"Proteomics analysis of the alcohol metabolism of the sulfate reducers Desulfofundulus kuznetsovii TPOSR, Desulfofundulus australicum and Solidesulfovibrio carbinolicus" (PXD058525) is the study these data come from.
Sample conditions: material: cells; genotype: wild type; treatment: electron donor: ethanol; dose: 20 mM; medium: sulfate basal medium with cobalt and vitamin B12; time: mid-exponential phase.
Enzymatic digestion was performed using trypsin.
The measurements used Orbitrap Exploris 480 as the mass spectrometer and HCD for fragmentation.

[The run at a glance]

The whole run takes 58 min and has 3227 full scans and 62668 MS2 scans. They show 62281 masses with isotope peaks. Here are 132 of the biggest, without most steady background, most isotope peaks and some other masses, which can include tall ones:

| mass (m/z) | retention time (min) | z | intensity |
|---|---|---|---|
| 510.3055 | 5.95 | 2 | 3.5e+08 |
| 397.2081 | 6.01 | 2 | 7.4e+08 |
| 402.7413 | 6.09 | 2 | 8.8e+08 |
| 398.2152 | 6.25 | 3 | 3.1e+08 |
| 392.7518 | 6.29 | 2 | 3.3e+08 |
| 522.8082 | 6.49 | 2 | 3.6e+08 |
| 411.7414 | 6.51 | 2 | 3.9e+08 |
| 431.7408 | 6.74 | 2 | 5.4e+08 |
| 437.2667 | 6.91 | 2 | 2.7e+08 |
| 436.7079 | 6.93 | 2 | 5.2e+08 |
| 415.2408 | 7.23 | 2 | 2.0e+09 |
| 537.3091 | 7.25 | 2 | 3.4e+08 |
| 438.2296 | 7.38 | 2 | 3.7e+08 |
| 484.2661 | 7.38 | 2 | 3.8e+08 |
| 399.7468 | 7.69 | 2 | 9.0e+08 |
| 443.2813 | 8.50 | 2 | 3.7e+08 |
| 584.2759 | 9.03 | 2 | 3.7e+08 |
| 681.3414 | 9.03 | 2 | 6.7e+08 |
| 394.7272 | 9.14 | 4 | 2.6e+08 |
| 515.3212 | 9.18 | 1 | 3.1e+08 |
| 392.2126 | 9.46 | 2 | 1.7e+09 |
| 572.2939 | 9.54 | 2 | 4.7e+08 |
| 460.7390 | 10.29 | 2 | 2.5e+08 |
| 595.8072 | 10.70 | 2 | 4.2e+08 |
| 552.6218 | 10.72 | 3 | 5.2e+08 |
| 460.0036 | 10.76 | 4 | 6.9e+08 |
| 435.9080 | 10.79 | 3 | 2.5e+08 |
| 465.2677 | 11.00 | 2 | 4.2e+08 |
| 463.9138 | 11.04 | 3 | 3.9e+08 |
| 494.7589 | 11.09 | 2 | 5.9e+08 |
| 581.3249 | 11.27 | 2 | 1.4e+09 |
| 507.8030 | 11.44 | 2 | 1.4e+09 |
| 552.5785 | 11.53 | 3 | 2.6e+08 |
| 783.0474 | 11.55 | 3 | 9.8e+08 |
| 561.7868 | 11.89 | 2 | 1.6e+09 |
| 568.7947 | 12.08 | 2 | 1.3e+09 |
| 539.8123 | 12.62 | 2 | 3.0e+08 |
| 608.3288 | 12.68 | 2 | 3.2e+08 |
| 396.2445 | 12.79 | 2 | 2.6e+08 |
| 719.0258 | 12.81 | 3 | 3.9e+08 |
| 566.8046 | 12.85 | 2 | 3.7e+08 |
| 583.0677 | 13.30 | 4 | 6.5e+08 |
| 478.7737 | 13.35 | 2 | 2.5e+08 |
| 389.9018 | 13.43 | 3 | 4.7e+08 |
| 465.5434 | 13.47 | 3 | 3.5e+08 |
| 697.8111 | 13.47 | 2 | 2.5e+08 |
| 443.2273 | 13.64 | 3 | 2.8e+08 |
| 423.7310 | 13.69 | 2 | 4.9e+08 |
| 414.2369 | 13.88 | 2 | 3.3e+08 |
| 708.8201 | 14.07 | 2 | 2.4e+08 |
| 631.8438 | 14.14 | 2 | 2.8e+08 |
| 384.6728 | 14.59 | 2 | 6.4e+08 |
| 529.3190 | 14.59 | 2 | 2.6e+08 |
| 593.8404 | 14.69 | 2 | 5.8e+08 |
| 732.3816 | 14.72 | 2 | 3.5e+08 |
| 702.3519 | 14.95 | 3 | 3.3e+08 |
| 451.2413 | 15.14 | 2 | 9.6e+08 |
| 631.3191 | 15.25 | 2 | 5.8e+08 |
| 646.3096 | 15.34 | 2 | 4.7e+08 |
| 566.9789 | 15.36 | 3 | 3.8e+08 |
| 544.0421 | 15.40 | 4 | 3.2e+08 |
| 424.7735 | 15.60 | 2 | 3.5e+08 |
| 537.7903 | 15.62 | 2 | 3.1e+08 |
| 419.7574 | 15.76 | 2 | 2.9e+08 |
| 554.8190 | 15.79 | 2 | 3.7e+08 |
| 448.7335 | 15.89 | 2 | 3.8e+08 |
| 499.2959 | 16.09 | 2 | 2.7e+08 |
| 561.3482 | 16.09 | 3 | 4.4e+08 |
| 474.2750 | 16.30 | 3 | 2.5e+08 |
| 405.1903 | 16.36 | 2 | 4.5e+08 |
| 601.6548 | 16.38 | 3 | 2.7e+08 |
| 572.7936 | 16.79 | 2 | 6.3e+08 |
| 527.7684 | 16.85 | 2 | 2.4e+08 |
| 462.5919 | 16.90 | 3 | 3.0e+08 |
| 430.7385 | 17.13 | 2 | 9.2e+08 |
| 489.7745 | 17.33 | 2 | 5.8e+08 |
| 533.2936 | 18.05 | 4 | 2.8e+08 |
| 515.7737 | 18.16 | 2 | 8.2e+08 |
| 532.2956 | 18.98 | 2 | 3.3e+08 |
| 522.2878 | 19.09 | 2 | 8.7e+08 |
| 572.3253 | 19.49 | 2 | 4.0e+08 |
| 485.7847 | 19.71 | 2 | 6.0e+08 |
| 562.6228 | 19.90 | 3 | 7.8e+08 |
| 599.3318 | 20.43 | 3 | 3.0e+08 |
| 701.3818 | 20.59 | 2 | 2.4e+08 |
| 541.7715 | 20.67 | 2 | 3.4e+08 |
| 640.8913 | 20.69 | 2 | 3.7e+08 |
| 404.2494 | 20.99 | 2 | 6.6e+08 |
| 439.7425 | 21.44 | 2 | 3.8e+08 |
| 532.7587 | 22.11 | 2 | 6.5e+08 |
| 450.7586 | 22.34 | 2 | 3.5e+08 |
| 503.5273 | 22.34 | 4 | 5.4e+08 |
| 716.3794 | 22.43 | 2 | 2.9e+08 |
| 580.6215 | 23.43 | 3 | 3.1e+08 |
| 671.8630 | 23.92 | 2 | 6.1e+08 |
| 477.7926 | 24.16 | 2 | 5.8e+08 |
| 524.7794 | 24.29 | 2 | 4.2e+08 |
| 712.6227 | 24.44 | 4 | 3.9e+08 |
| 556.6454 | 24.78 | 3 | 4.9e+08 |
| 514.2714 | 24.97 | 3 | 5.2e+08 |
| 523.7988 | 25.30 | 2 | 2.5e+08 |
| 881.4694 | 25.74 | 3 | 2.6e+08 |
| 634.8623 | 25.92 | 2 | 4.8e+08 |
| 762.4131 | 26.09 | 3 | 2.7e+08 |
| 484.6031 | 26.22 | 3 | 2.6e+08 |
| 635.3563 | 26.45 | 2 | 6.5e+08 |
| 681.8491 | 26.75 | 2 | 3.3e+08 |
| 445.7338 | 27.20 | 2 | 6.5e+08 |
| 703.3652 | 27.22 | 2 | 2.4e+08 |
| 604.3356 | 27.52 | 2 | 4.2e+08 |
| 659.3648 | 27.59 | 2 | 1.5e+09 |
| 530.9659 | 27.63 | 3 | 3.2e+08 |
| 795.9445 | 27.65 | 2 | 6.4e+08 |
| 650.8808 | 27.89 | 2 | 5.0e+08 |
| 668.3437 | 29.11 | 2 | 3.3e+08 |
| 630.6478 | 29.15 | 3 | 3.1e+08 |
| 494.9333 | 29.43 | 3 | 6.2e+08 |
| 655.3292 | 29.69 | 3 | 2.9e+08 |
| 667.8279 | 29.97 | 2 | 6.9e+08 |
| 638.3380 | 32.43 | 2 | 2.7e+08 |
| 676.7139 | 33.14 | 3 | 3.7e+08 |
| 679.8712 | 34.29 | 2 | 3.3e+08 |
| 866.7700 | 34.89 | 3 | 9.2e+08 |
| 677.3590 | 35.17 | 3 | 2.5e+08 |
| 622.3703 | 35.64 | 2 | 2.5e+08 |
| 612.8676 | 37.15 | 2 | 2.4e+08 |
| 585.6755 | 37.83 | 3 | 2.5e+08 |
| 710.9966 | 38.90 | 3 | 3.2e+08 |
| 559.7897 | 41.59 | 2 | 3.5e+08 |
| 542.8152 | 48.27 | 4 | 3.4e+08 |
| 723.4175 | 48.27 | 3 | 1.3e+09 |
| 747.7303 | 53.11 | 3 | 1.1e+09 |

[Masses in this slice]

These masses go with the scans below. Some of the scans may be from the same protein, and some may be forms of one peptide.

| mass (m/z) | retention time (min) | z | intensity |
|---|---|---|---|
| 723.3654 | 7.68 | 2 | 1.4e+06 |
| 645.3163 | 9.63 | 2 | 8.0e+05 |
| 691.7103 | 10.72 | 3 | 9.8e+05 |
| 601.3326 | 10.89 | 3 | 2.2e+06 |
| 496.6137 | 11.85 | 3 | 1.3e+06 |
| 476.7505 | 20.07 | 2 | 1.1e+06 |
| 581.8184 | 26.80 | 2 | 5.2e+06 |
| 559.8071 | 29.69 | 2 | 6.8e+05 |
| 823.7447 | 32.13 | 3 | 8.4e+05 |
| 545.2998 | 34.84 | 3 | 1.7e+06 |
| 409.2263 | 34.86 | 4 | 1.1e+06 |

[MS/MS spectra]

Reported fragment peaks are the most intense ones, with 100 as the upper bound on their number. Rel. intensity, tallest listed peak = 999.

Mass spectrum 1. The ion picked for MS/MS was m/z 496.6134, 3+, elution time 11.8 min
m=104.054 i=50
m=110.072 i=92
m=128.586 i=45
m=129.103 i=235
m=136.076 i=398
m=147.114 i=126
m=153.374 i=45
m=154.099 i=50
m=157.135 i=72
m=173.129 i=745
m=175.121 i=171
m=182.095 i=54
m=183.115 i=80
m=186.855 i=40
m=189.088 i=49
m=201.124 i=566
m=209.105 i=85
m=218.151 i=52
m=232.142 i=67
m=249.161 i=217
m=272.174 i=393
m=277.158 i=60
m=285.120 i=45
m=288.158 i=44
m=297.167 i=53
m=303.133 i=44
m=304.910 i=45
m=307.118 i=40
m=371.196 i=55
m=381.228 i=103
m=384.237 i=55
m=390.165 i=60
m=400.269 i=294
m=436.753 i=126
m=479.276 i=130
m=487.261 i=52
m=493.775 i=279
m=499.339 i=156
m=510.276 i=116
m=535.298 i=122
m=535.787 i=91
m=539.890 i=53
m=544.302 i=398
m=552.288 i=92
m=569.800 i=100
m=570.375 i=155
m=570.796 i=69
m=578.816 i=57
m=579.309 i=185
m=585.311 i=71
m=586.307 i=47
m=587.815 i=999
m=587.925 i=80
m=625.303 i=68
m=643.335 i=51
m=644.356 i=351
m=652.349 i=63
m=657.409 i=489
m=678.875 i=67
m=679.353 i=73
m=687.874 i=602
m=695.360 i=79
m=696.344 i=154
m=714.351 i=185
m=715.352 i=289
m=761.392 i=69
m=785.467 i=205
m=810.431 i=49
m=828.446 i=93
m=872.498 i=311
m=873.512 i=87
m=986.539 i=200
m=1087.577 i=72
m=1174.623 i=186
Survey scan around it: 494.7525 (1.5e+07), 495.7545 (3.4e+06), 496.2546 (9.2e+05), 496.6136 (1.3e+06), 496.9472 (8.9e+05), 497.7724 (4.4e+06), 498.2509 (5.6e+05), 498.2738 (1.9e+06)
Call: ISISTNSQSAVKPR, 99%
From: AIPR protein (C3Y92_08610, A0A4P6HK60, Solidesulfovibrio carbinolicus)
Marked peaks:
y1: 175.121
y2: 272.174
y3: 400.269
y4: 499.339
y5: 570.375
y6: 657.409
y7: 785.467
y8: 872.498
y8^2+: 436.753
y9: 986.539
y9^2+: 493.775
y10^2+: 544.302
y11: 1174.623
y11^2+: 587.815
y12^2+: 644.356
y13^2+: 687.874
b2: 201.124
y7-H2O^2+: 384.237
y10-H2O^2+: 535.298
y10-NH3^2+: 535.787
y11-H2O^2+: 578.816
y11-NH3^2+: 579.309
y13-H2O^2+: 678.875
b2-H2O: 183.115
a2: 173.129
int(ST): 189.088
int(STN-H2O): 285.120
int(SIS): 288.158
int(STN): 303.133
int(STNS): 390.165

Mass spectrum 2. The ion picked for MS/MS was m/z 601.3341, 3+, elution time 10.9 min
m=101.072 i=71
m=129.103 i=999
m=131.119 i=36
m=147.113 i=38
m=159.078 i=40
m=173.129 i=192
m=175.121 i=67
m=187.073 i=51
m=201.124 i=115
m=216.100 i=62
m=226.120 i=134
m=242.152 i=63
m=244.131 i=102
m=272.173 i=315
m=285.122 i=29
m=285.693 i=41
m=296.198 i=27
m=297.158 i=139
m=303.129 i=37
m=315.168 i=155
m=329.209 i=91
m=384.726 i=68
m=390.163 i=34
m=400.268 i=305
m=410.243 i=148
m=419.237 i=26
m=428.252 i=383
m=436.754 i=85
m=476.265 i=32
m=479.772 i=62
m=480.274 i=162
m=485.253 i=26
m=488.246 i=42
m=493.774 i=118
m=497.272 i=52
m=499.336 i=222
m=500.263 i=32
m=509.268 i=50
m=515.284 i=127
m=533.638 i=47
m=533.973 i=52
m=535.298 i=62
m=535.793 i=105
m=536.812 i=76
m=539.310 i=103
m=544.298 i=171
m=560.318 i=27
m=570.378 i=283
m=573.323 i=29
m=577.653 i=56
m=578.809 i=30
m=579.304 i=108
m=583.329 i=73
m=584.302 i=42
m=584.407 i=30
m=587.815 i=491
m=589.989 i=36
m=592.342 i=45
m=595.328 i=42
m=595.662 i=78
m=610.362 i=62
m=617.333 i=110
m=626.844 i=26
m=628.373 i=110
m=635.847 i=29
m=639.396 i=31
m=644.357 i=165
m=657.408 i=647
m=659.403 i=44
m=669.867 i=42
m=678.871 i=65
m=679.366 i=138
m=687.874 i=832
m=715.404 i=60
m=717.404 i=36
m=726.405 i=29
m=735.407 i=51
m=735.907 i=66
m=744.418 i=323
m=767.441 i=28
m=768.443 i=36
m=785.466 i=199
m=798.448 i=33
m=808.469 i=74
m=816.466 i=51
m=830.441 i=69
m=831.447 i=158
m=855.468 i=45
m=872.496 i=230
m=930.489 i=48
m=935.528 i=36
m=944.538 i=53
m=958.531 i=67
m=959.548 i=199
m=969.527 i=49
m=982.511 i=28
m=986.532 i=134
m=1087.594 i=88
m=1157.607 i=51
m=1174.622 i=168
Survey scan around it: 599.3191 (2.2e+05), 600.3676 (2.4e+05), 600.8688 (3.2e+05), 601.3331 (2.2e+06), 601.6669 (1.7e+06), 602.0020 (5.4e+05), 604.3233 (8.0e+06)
Against scan 1, the neutral mass is about 314.16 Da heavier. Recurring here: that scan's y8^2+, y9, y9^2+, y10^2+, y11, y11^2+, y12^2+ and y13^2+. Moved by the same mass: that scan's b2 to 515.284 (b5 here).
Call: ADKISISTNSQSAVKPR, 99%
From: AIPR protein (C3Y92_08610, A0A4P6HK60, Solidesulfovibrio carbinolicus)
Marked peaks:
y1: 175.121
y2: 272.173
y3: 400.268
y4: 499.336
y5: 570.378
y5^2+: 285.693
y6: 657.408
y6^2+: 329.209
y7: 785.466
y8: 872.496
y8^2+: 436.754
y9: 986.532
y9^2+: 493.774
y10: 1087.594
y10^2+: 544.298
y11: 1174.622
y11^2+: 587.815
y12^2+: 644.357
y13^2+: 687.874
y14^2+: 744.418
y15^2+: 808.469
y15^3+: 539.310
y16^3+: 577.653
b2: 187.073
b3: 315.168
b4: 428.252
b5: 515.284
b6: 628.373
b7: 715.404
b9: 930.489
b10^2+: 509.268
y6-H2O: 639.396
y7-NH3: 768.443
y7-NH3^2+: 384.726
y8-NH3: 855.468
y9-NH3: 969.527
y10-H2O^2+: 535.298
y10-NH3^2+: 535.793
y11-NH3: 1157.607
y11-H2O^2+: 578.809
y11-NH3^2+: 579.304
y12-NH3^2+: 635.847
y13-H2O^2+: 678.871
y13-NH3^2+: 679.366
y14-H2O^2+: 735.407
y14-NH3^2+: 735.907
b3-H2O: 297.158
b4-H2O: 410.243
b5-H2O: 497.272
b6-H2O: 610.362
b8-H2O: 798.448
b10-H2O^2+: 500.263
a2: 159.078
precursor-H2O^3+: 595.328
precursor-NH3^3+: 595.662
int(IS-CO): 173.129
int(IS): 201.124
int(TN): 216.100
int(DK): 244.131
int(STN-H2O): 285.122
int(STN): 303.129
int(STNS): 390.163
imm(Q): 101.072

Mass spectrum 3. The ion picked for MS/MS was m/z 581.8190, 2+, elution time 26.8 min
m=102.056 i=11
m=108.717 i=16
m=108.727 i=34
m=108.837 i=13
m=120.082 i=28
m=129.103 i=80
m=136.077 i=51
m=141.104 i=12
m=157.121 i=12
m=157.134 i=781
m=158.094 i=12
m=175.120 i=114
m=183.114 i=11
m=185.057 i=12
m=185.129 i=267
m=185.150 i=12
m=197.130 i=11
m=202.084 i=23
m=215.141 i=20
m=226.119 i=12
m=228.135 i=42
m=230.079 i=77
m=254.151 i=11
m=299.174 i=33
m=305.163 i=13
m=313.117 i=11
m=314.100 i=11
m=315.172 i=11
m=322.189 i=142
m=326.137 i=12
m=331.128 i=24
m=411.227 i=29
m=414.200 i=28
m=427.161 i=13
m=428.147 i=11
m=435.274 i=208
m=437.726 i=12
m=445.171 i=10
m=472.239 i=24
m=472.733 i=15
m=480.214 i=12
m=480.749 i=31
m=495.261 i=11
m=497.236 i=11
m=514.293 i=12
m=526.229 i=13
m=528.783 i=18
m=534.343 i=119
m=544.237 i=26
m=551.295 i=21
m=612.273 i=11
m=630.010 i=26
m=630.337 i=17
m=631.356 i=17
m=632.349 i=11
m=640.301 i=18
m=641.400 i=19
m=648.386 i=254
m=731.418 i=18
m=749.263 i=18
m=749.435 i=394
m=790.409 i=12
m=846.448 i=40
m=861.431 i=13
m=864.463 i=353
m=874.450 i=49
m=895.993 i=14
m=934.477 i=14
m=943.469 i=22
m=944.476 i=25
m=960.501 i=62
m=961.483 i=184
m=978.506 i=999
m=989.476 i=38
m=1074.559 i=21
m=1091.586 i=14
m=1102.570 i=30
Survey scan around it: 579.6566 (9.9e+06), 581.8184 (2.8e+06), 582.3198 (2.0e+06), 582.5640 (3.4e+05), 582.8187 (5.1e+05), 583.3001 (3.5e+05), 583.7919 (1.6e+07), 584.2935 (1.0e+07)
Call: ALNDTNVLFR, 99%
From: AIPR protein (C3Y92_08610, A0A4P6HK60, Solidesulfovibrio carbinolicus)
Marked peaks:
y1: 175.120
y2: 322.189
y3: 435.274
y4: 534.343
y5: 648.386
y6: 749.435
y7: 864.463
y8: 978.506
y9: 1091.586
b2: 185.129
b3: 299.174
b4: 414.200
y1-NH3: 158.094
y2-NH3: 305.163
y5-NH3: 631.356
y6-H2O: 731.418
y7-H2O: 846.448
y8-H2O: 960.501
y8-NH3: 961.483
y8-H2O^2+: 480.749
y9-NH3: 1074.559
b5-H2O: 497.236
a2: 157.134
int(ND-CO): 202.084
int(LN): 228.135
int(ND): 230.079
int(NDT-H2O): 313.117
int(NDT): 331.128
int(NDTN): 445.171
imm(F): 120.082

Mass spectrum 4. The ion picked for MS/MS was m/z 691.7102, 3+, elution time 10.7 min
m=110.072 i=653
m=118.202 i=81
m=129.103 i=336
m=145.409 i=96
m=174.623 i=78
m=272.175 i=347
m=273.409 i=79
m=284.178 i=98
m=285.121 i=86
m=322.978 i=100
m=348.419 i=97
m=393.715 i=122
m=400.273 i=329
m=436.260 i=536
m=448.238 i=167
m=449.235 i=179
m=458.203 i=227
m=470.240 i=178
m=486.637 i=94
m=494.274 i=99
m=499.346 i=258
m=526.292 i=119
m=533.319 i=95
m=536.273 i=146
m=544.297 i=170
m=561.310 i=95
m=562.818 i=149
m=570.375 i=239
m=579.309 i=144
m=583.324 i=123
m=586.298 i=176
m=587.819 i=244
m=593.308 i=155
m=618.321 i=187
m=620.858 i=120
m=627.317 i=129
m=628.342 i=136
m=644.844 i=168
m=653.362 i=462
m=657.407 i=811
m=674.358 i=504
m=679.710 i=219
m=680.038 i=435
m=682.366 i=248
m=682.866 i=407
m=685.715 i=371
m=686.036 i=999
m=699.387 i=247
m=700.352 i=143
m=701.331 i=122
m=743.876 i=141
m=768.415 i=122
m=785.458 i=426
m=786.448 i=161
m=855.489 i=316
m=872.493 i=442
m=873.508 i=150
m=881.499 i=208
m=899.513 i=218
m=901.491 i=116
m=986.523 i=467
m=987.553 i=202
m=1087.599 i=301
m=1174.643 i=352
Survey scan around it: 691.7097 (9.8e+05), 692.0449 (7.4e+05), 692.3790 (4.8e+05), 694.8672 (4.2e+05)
Compared with scan 2, this peptide measures about 271.13 Da heavier. Recurring here: scan 2's y4, y5, y6, y7, y8, y10, y11 and y11^2+. Moved by the same mass: that scan's b2 to 458.203 (b4 here), b3 to 586.298 (b5 here), b4 to 699.387 (b6 here), b6 to 899.513 (b8 here), b7 to 986.523 (b9 here).
Call: DRADKISISTNSQSAVKPR, 99%
From: AIPR protein (C3Y92_08610, A0A4P6HK60, Solidesulfovibrio carbinolicus)
Marked peaks:
y2: 272.175
y3: 400.273
y4: 499.346
y5: 570.375
y6: 657.407
y7: 785.458
y8: 872.493
y10: 1087.599
y11: 1174.643
y11^2+: 587.819
b4: 458.203
b5: 586.298
b6: 699.387
b7^2+: 393.715
b8: 899.513
b9: 986.523
b10^2+: 544.297
b12^2+: 644.844
b17^2+: 901.491
y8-NH3: 855.489
y11-NH3^2+: 579.309
b6-NH3: 682.366
b7-H2O: 768.415
b8-H2O: 881.499
b13-NH3^2+: 700.352
b14-NH3^2+: 743.876
precursor-H2O^3+: 685.715
precursor-NH3^3+: 686.036

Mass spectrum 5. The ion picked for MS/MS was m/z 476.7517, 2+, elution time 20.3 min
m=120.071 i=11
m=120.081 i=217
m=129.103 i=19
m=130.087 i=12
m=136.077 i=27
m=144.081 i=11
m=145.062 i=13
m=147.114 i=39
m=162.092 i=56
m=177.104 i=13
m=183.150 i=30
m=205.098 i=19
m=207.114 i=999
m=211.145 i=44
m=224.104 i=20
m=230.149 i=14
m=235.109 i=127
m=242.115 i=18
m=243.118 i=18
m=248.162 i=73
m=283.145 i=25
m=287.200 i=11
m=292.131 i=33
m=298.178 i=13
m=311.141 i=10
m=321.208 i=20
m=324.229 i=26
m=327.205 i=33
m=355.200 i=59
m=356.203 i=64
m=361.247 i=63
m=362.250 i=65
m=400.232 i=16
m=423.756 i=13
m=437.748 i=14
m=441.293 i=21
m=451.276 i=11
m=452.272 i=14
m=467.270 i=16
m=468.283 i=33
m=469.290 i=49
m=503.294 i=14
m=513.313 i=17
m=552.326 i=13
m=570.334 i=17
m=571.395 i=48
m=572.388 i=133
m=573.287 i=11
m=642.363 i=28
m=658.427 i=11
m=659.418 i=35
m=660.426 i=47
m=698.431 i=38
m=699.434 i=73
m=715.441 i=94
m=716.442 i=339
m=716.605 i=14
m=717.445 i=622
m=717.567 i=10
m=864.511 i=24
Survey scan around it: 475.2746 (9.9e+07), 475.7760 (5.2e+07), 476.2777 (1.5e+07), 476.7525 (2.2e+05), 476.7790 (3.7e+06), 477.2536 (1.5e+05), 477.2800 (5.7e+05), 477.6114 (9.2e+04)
Call: FYEIPQR, 85%
From: AIPR protein (C3Y92_08610, A0A4P6HK60, Solidesulfovibrio carbinolicus)
Marked peaks:
y3: 400.232
y4: 513.313
y5: 642.363
b2: 311.141
a2: 283.145
imm(F): 120.081
imm(Y): 136.077

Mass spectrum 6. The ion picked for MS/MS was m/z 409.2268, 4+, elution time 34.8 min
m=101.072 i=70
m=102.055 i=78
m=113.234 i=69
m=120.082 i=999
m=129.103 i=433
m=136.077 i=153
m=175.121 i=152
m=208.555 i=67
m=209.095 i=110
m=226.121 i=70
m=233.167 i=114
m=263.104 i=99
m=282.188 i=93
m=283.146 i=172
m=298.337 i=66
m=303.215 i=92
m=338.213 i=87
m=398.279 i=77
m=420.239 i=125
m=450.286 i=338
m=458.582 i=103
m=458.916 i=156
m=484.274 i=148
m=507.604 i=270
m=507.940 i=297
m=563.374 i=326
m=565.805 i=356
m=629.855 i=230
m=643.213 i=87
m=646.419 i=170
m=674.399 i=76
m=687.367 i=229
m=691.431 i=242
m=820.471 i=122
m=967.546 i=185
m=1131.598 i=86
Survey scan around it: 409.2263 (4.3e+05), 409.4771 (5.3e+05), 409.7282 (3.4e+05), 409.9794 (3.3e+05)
Call: IFDKYFEQLFKR, 99%
From: AIPR protein (C3Y92_08610, A0A4P6HK60, Solidesulfovibrio carbinolicus)
Marked peaks:
y1: 175.121
y2: 303.215
y3: 450.286
y4: 563.374
y4^2+: 282.188
y5: 691.431
y6: 820.471
y7: 967.546
y7^2+: 484.274
y8^2+: 565.805
y9^2+: 629.855
y9^3+: 420.239
y10^2+: 687.367
y10^3+: 458.582
y11^3+: 507.604
y5-NH3: 674.399
a2: 233.167
int(FD): 263.104
imm(Q): 101.072
imm(E): 102.055
imm(F): 120.082
imm(Y): 136.077
y10^3+ M+1: 458.916
y11^3+ M+1: 507.940

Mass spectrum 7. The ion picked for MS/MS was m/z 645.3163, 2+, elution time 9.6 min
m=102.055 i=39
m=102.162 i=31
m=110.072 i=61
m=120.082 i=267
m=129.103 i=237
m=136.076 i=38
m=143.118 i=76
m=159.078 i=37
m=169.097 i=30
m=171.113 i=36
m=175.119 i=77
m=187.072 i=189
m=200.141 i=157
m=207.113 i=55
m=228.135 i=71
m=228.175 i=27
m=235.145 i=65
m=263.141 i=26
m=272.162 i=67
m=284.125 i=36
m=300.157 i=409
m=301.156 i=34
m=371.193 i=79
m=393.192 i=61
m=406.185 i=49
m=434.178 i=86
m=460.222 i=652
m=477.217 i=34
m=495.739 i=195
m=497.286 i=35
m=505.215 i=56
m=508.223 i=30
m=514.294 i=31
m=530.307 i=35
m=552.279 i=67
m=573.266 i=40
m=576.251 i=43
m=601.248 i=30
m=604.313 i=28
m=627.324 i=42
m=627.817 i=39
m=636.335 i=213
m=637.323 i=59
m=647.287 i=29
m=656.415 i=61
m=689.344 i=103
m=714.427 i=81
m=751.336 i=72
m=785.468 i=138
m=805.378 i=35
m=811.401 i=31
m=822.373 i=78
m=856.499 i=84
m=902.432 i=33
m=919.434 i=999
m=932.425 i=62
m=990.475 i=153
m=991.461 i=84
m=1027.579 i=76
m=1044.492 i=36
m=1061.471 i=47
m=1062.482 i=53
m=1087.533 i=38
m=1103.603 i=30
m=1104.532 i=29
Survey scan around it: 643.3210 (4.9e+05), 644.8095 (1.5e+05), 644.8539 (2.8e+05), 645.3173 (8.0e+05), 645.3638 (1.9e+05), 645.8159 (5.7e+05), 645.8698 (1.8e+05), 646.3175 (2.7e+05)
Call: GELAPADKDMSR, 99%
From: AIPR protein (C3Y92_08610, A0A4P6HK60, Solidesulfovibrio carbinolicus)
Marked peaks:
y1: 175.119
y3: 393.192
y4: 508.223
y6: 751.336
y7: 822.373
y8: 919.434
y8^2+: 460.222
y9: 990.475
y9^2+: 495.739
y10^2+: 552.279
b2: 187.072
b3: 300.157
b4: 371.193
a2: 159.078
a3: 272.162
int(AP): 169.097
int(PAD): 284.125
imm(E): 102.055

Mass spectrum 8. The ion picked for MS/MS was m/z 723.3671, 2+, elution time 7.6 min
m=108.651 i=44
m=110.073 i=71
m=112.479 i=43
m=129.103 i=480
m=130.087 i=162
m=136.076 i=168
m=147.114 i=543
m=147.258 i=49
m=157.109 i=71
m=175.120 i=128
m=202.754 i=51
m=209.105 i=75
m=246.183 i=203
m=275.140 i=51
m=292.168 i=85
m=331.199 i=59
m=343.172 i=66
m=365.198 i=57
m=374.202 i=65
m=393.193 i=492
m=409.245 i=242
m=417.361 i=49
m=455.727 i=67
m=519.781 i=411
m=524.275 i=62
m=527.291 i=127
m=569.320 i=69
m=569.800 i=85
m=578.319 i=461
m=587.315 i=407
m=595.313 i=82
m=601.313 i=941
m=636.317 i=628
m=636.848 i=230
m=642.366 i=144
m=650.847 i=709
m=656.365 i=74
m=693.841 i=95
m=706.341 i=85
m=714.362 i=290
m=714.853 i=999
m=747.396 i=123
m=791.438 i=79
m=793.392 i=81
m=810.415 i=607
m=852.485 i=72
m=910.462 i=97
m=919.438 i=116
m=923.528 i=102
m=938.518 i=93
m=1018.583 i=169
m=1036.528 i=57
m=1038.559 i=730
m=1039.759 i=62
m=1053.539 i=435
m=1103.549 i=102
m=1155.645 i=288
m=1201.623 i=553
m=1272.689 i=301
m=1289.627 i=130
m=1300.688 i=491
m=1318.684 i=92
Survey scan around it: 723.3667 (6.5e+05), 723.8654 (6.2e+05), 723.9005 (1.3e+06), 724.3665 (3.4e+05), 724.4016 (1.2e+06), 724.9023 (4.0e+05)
Relative to scan 7, the neutral mass is about 156.10 Da heavier. Shared peaks include that scan's y1, y3 and y8. Moved by the same mass: that scan's b2 to 343.172 (b3 here), b4 to 527.291 (b5 here).
Call: RGELAPADKDMSR, 99%
From: AIPR protein (C3Y92_08610, A0A4P6HK60, Solidesulfovibrio carbinolicus)
Marked peaks:
y1: 175.120
y3: 393.193
y5: 636.317
y8: 919.438
y10: 1103.549
y12: 1289.627
b3: 343.172
b5: 527.291
b8: 810.415
b9: 938.518
b10: 1053.539
y1-H2O: 157.109
b8-NH3: 793.392
b10-NH3: 1036.528
precursor-H2O^2+: 714.362
precursor-NH3^2+: 714.853
Probably co-isolated: YKHARPVADYVK/2 at m/z 723.90, with y1 147.114, y2 246.183, b2 292.168, y3 409.245, y4 524.275, y5 595.313, b5 656.365, y7 791.438, b7 852.485, b8 923.528, b9 1038.559, b10 1201.623, b11 1300.688

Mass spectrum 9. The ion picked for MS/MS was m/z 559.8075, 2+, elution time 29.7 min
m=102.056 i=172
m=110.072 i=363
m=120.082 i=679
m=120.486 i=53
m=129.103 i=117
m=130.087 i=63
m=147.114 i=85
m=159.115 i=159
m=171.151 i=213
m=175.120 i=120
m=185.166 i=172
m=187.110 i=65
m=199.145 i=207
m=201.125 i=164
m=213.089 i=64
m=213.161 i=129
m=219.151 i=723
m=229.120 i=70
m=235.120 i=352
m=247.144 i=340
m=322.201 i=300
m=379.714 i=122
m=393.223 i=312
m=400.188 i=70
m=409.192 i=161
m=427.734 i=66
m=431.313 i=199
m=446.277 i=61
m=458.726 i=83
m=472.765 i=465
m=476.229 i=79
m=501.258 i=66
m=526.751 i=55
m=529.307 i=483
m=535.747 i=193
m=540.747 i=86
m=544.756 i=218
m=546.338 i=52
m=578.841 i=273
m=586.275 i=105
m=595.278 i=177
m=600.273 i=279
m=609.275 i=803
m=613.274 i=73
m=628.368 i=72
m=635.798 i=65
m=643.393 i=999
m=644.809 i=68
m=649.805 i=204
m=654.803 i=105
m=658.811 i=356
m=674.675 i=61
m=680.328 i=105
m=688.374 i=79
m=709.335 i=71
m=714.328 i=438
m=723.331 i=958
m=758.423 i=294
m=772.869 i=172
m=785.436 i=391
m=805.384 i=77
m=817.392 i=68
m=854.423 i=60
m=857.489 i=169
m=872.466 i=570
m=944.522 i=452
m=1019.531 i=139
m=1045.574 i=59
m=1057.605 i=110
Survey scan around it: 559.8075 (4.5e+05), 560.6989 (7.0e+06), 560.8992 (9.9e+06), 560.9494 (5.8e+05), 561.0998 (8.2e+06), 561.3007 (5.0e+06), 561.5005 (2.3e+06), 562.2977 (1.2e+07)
Call: VFSPQNWIK, 99%
From: AIPR protein (C3Y92_08610, A0A4P6HK60, Solidesulfovibrio carbinolicus)
Marked peaks:
y1: 147.114
y3: 446.277
y5: 688.374
y6: 785.436
y6^2+: 393.223
y7: 872.466
y8: 1019.531
b2: 247.144
y1-H2O: 129.103
y1-NH3: 130.087
y7-H2O^2+: 427.734
y8-H2O^2+: 501.258
a2: 219.151
imm(F): 120.082
Probably co-isolated: HPSQMVHVGDEVEVVVLSVDPDKKR/5 at m/z 560.70, with y1 175.120, b2 235.120, y3 431.313, y4 546.338, y5 643.393, y6 758.423, y7 857.489, y8 944.522, y9 1057.605

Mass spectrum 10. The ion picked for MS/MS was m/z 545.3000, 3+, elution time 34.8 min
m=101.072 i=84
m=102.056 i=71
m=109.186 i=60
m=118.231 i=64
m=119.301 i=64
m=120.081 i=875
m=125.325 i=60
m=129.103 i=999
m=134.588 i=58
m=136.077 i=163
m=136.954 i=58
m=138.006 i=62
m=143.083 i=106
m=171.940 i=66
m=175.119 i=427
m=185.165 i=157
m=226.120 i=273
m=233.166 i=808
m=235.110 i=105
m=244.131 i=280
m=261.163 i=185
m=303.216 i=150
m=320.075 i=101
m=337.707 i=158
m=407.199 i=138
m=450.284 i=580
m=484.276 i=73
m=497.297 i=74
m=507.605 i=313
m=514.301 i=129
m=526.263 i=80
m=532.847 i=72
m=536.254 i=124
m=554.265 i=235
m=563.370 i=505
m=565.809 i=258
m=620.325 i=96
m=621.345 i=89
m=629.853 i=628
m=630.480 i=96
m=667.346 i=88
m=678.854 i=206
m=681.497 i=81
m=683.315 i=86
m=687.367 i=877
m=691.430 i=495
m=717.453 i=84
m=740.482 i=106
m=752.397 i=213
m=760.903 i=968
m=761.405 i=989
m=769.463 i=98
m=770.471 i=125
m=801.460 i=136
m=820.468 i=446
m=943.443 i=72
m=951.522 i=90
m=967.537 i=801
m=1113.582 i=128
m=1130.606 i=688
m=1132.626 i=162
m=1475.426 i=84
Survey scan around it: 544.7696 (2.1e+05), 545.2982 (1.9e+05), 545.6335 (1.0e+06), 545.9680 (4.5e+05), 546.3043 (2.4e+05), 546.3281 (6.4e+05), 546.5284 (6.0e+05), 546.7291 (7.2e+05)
Same neutral mass as scan 6, in a different charge state and at about the same time. Shared peaks include scan 6's y5, y6, y7, y7^2+, y8^2+, y9^2+, y10^2+ and y11^3+.
Call: IFDKYFEQLFKR, 99%
From: AIPR protein (C3Y92_08610, A0A4P6HK60, Solidesulfovibrio carbinolicus)
Marked peaks:
y1: 175.119
y2: 303.216
y3: 450.284
y4: 563.370
y5: 691.430
y6: 820.468
y7: 967.537
y7^2+: 484.276
y8: 1130.606
y8^2+: 565.809
y9^2+: 629.853
y10^2+: 687.367
y11^2+: 760.903
y11^3+: 507.605
b2: 261.163
b5: 667.346
b7: 943.443
b8^2+: 536.254
y5-NH3^2+: 337.707
y8-NH3: 1113.582
y9-NH3^2+: 621.345
y10-NH3^2+: 678.854
y11-NH3^2+: 752.397
b4-NH3^2+: 244.131
a2: 233.166
int(FDKY): 554.265
imm(Q): 101.072
imm(E): 102.056
imm(F): 120.081
imm(Y): 136.077
y11^2+ M+1: 761.405

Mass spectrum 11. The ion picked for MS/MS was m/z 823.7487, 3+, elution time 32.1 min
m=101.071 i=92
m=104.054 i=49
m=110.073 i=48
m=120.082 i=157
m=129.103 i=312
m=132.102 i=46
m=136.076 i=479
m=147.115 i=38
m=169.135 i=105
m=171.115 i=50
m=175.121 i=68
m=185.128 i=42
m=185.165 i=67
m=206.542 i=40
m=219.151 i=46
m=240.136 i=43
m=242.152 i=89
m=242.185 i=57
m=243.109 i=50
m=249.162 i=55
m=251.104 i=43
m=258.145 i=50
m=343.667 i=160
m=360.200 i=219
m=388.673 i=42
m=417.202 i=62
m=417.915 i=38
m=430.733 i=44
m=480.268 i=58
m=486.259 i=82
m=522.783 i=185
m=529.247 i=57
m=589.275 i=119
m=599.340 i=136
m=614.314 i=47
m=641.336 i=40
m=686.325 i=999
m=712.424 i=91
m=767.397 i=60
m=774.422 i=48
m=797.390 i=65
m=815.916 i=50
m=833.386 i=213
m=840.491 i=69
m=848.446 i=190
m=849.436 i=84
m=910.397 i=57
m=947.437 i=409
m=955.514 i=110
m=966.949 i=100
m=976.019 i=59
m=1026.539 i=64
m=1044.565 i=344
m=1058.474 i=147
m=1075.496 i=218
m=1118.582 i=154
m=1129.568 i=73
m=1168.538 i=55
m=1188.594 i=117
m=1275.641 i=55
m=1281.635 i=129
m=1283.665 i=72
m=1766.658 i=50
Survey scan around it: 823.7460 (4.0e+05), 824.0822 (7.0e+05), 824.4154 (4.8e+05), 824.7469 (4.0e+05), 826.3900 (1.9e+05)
Call: IKEDIIQDYYLQNFPNDGQR, 99%
From: AIPR protein (C3Y92_08610, A0A4P6HK60, Solidesulfovibrio carbinolicus)
Marked peaks:
y1: 175.121
y3: 360.200
y5: 589.275
y6: 686.325
y6^2+: 343.667
y7: 833.386
y7^2+: 417.202
y8: 947.437
y9: 1075.496
y10: 1188.594
b2: 242.185
b4: 486.259
b5: 599.340
b6: 712.424
b7: 840.491
b8: 955.514
b9: 1118.582
b10: 1281.635
y9-NH3: 1058.474
y9-H2O^2+: 529.247
int(KE-H2O): 240.136
int(IQ): 242.152
int(QN): 243.109
int(KE): 258.145
imm(Q): 101.071
imm(F): 120.082
imm(Y): 136.076

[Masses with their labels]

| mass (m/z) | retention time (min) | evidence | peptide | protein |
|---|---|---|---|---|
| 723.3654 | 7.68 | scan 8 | RGELAPADKDMSR | AIPR protein (A0A4P6HK60) |
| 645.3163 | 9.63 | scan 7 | GELAPADKDMSR | AIPR protein (A0A4P6HK60) |
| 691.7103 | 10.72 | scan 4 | DRADKISISTNSQSAVKPR | AIPR protein (A0A4P6HK60) |
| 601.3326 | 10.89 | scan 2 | ADKISISTNSQSAVKPR | AIPR protein (A0A4P6HK60) |
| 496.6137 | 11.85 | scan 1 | ISISTNSQSAVKPR | AIPR protein (A0A4P6HK60) |
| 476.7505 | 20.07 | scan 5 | FYEIPQR | AIPR protein (A0A4P6HK60) |
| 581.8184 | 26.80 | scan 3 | ALNDTNVLFR | AIPR protein (A0A4P6HK60) |
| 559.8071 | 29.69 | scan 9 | VFSPQNWIK | AIPR protein (A0A4P6HK60) |
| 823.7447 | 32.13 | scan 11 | IKEDIIQDYYLQNFPNDGQR | AIPR protein (A0A4P6HK60) |
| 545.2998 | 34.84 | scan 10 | IFDKYFEQLFKR | AIPR protein (A0A4P6HK60) |
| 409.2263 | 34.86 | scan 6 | IFDKYFEQLFKR | AIPR protein (A0A4P6HK60) |

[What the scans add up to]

- Scans 1, 2, 3, 4, 5, 6, 7, 8, 9, 10 and 11: 10 peptides of AIPR protein (C3Y92_08610, A0A4P6HK60, Solidesulfovibrio carbinolicus). These scans cover residues 5-24, 306-341, 370-382, 410-421 and 527-535 of its 585 residues.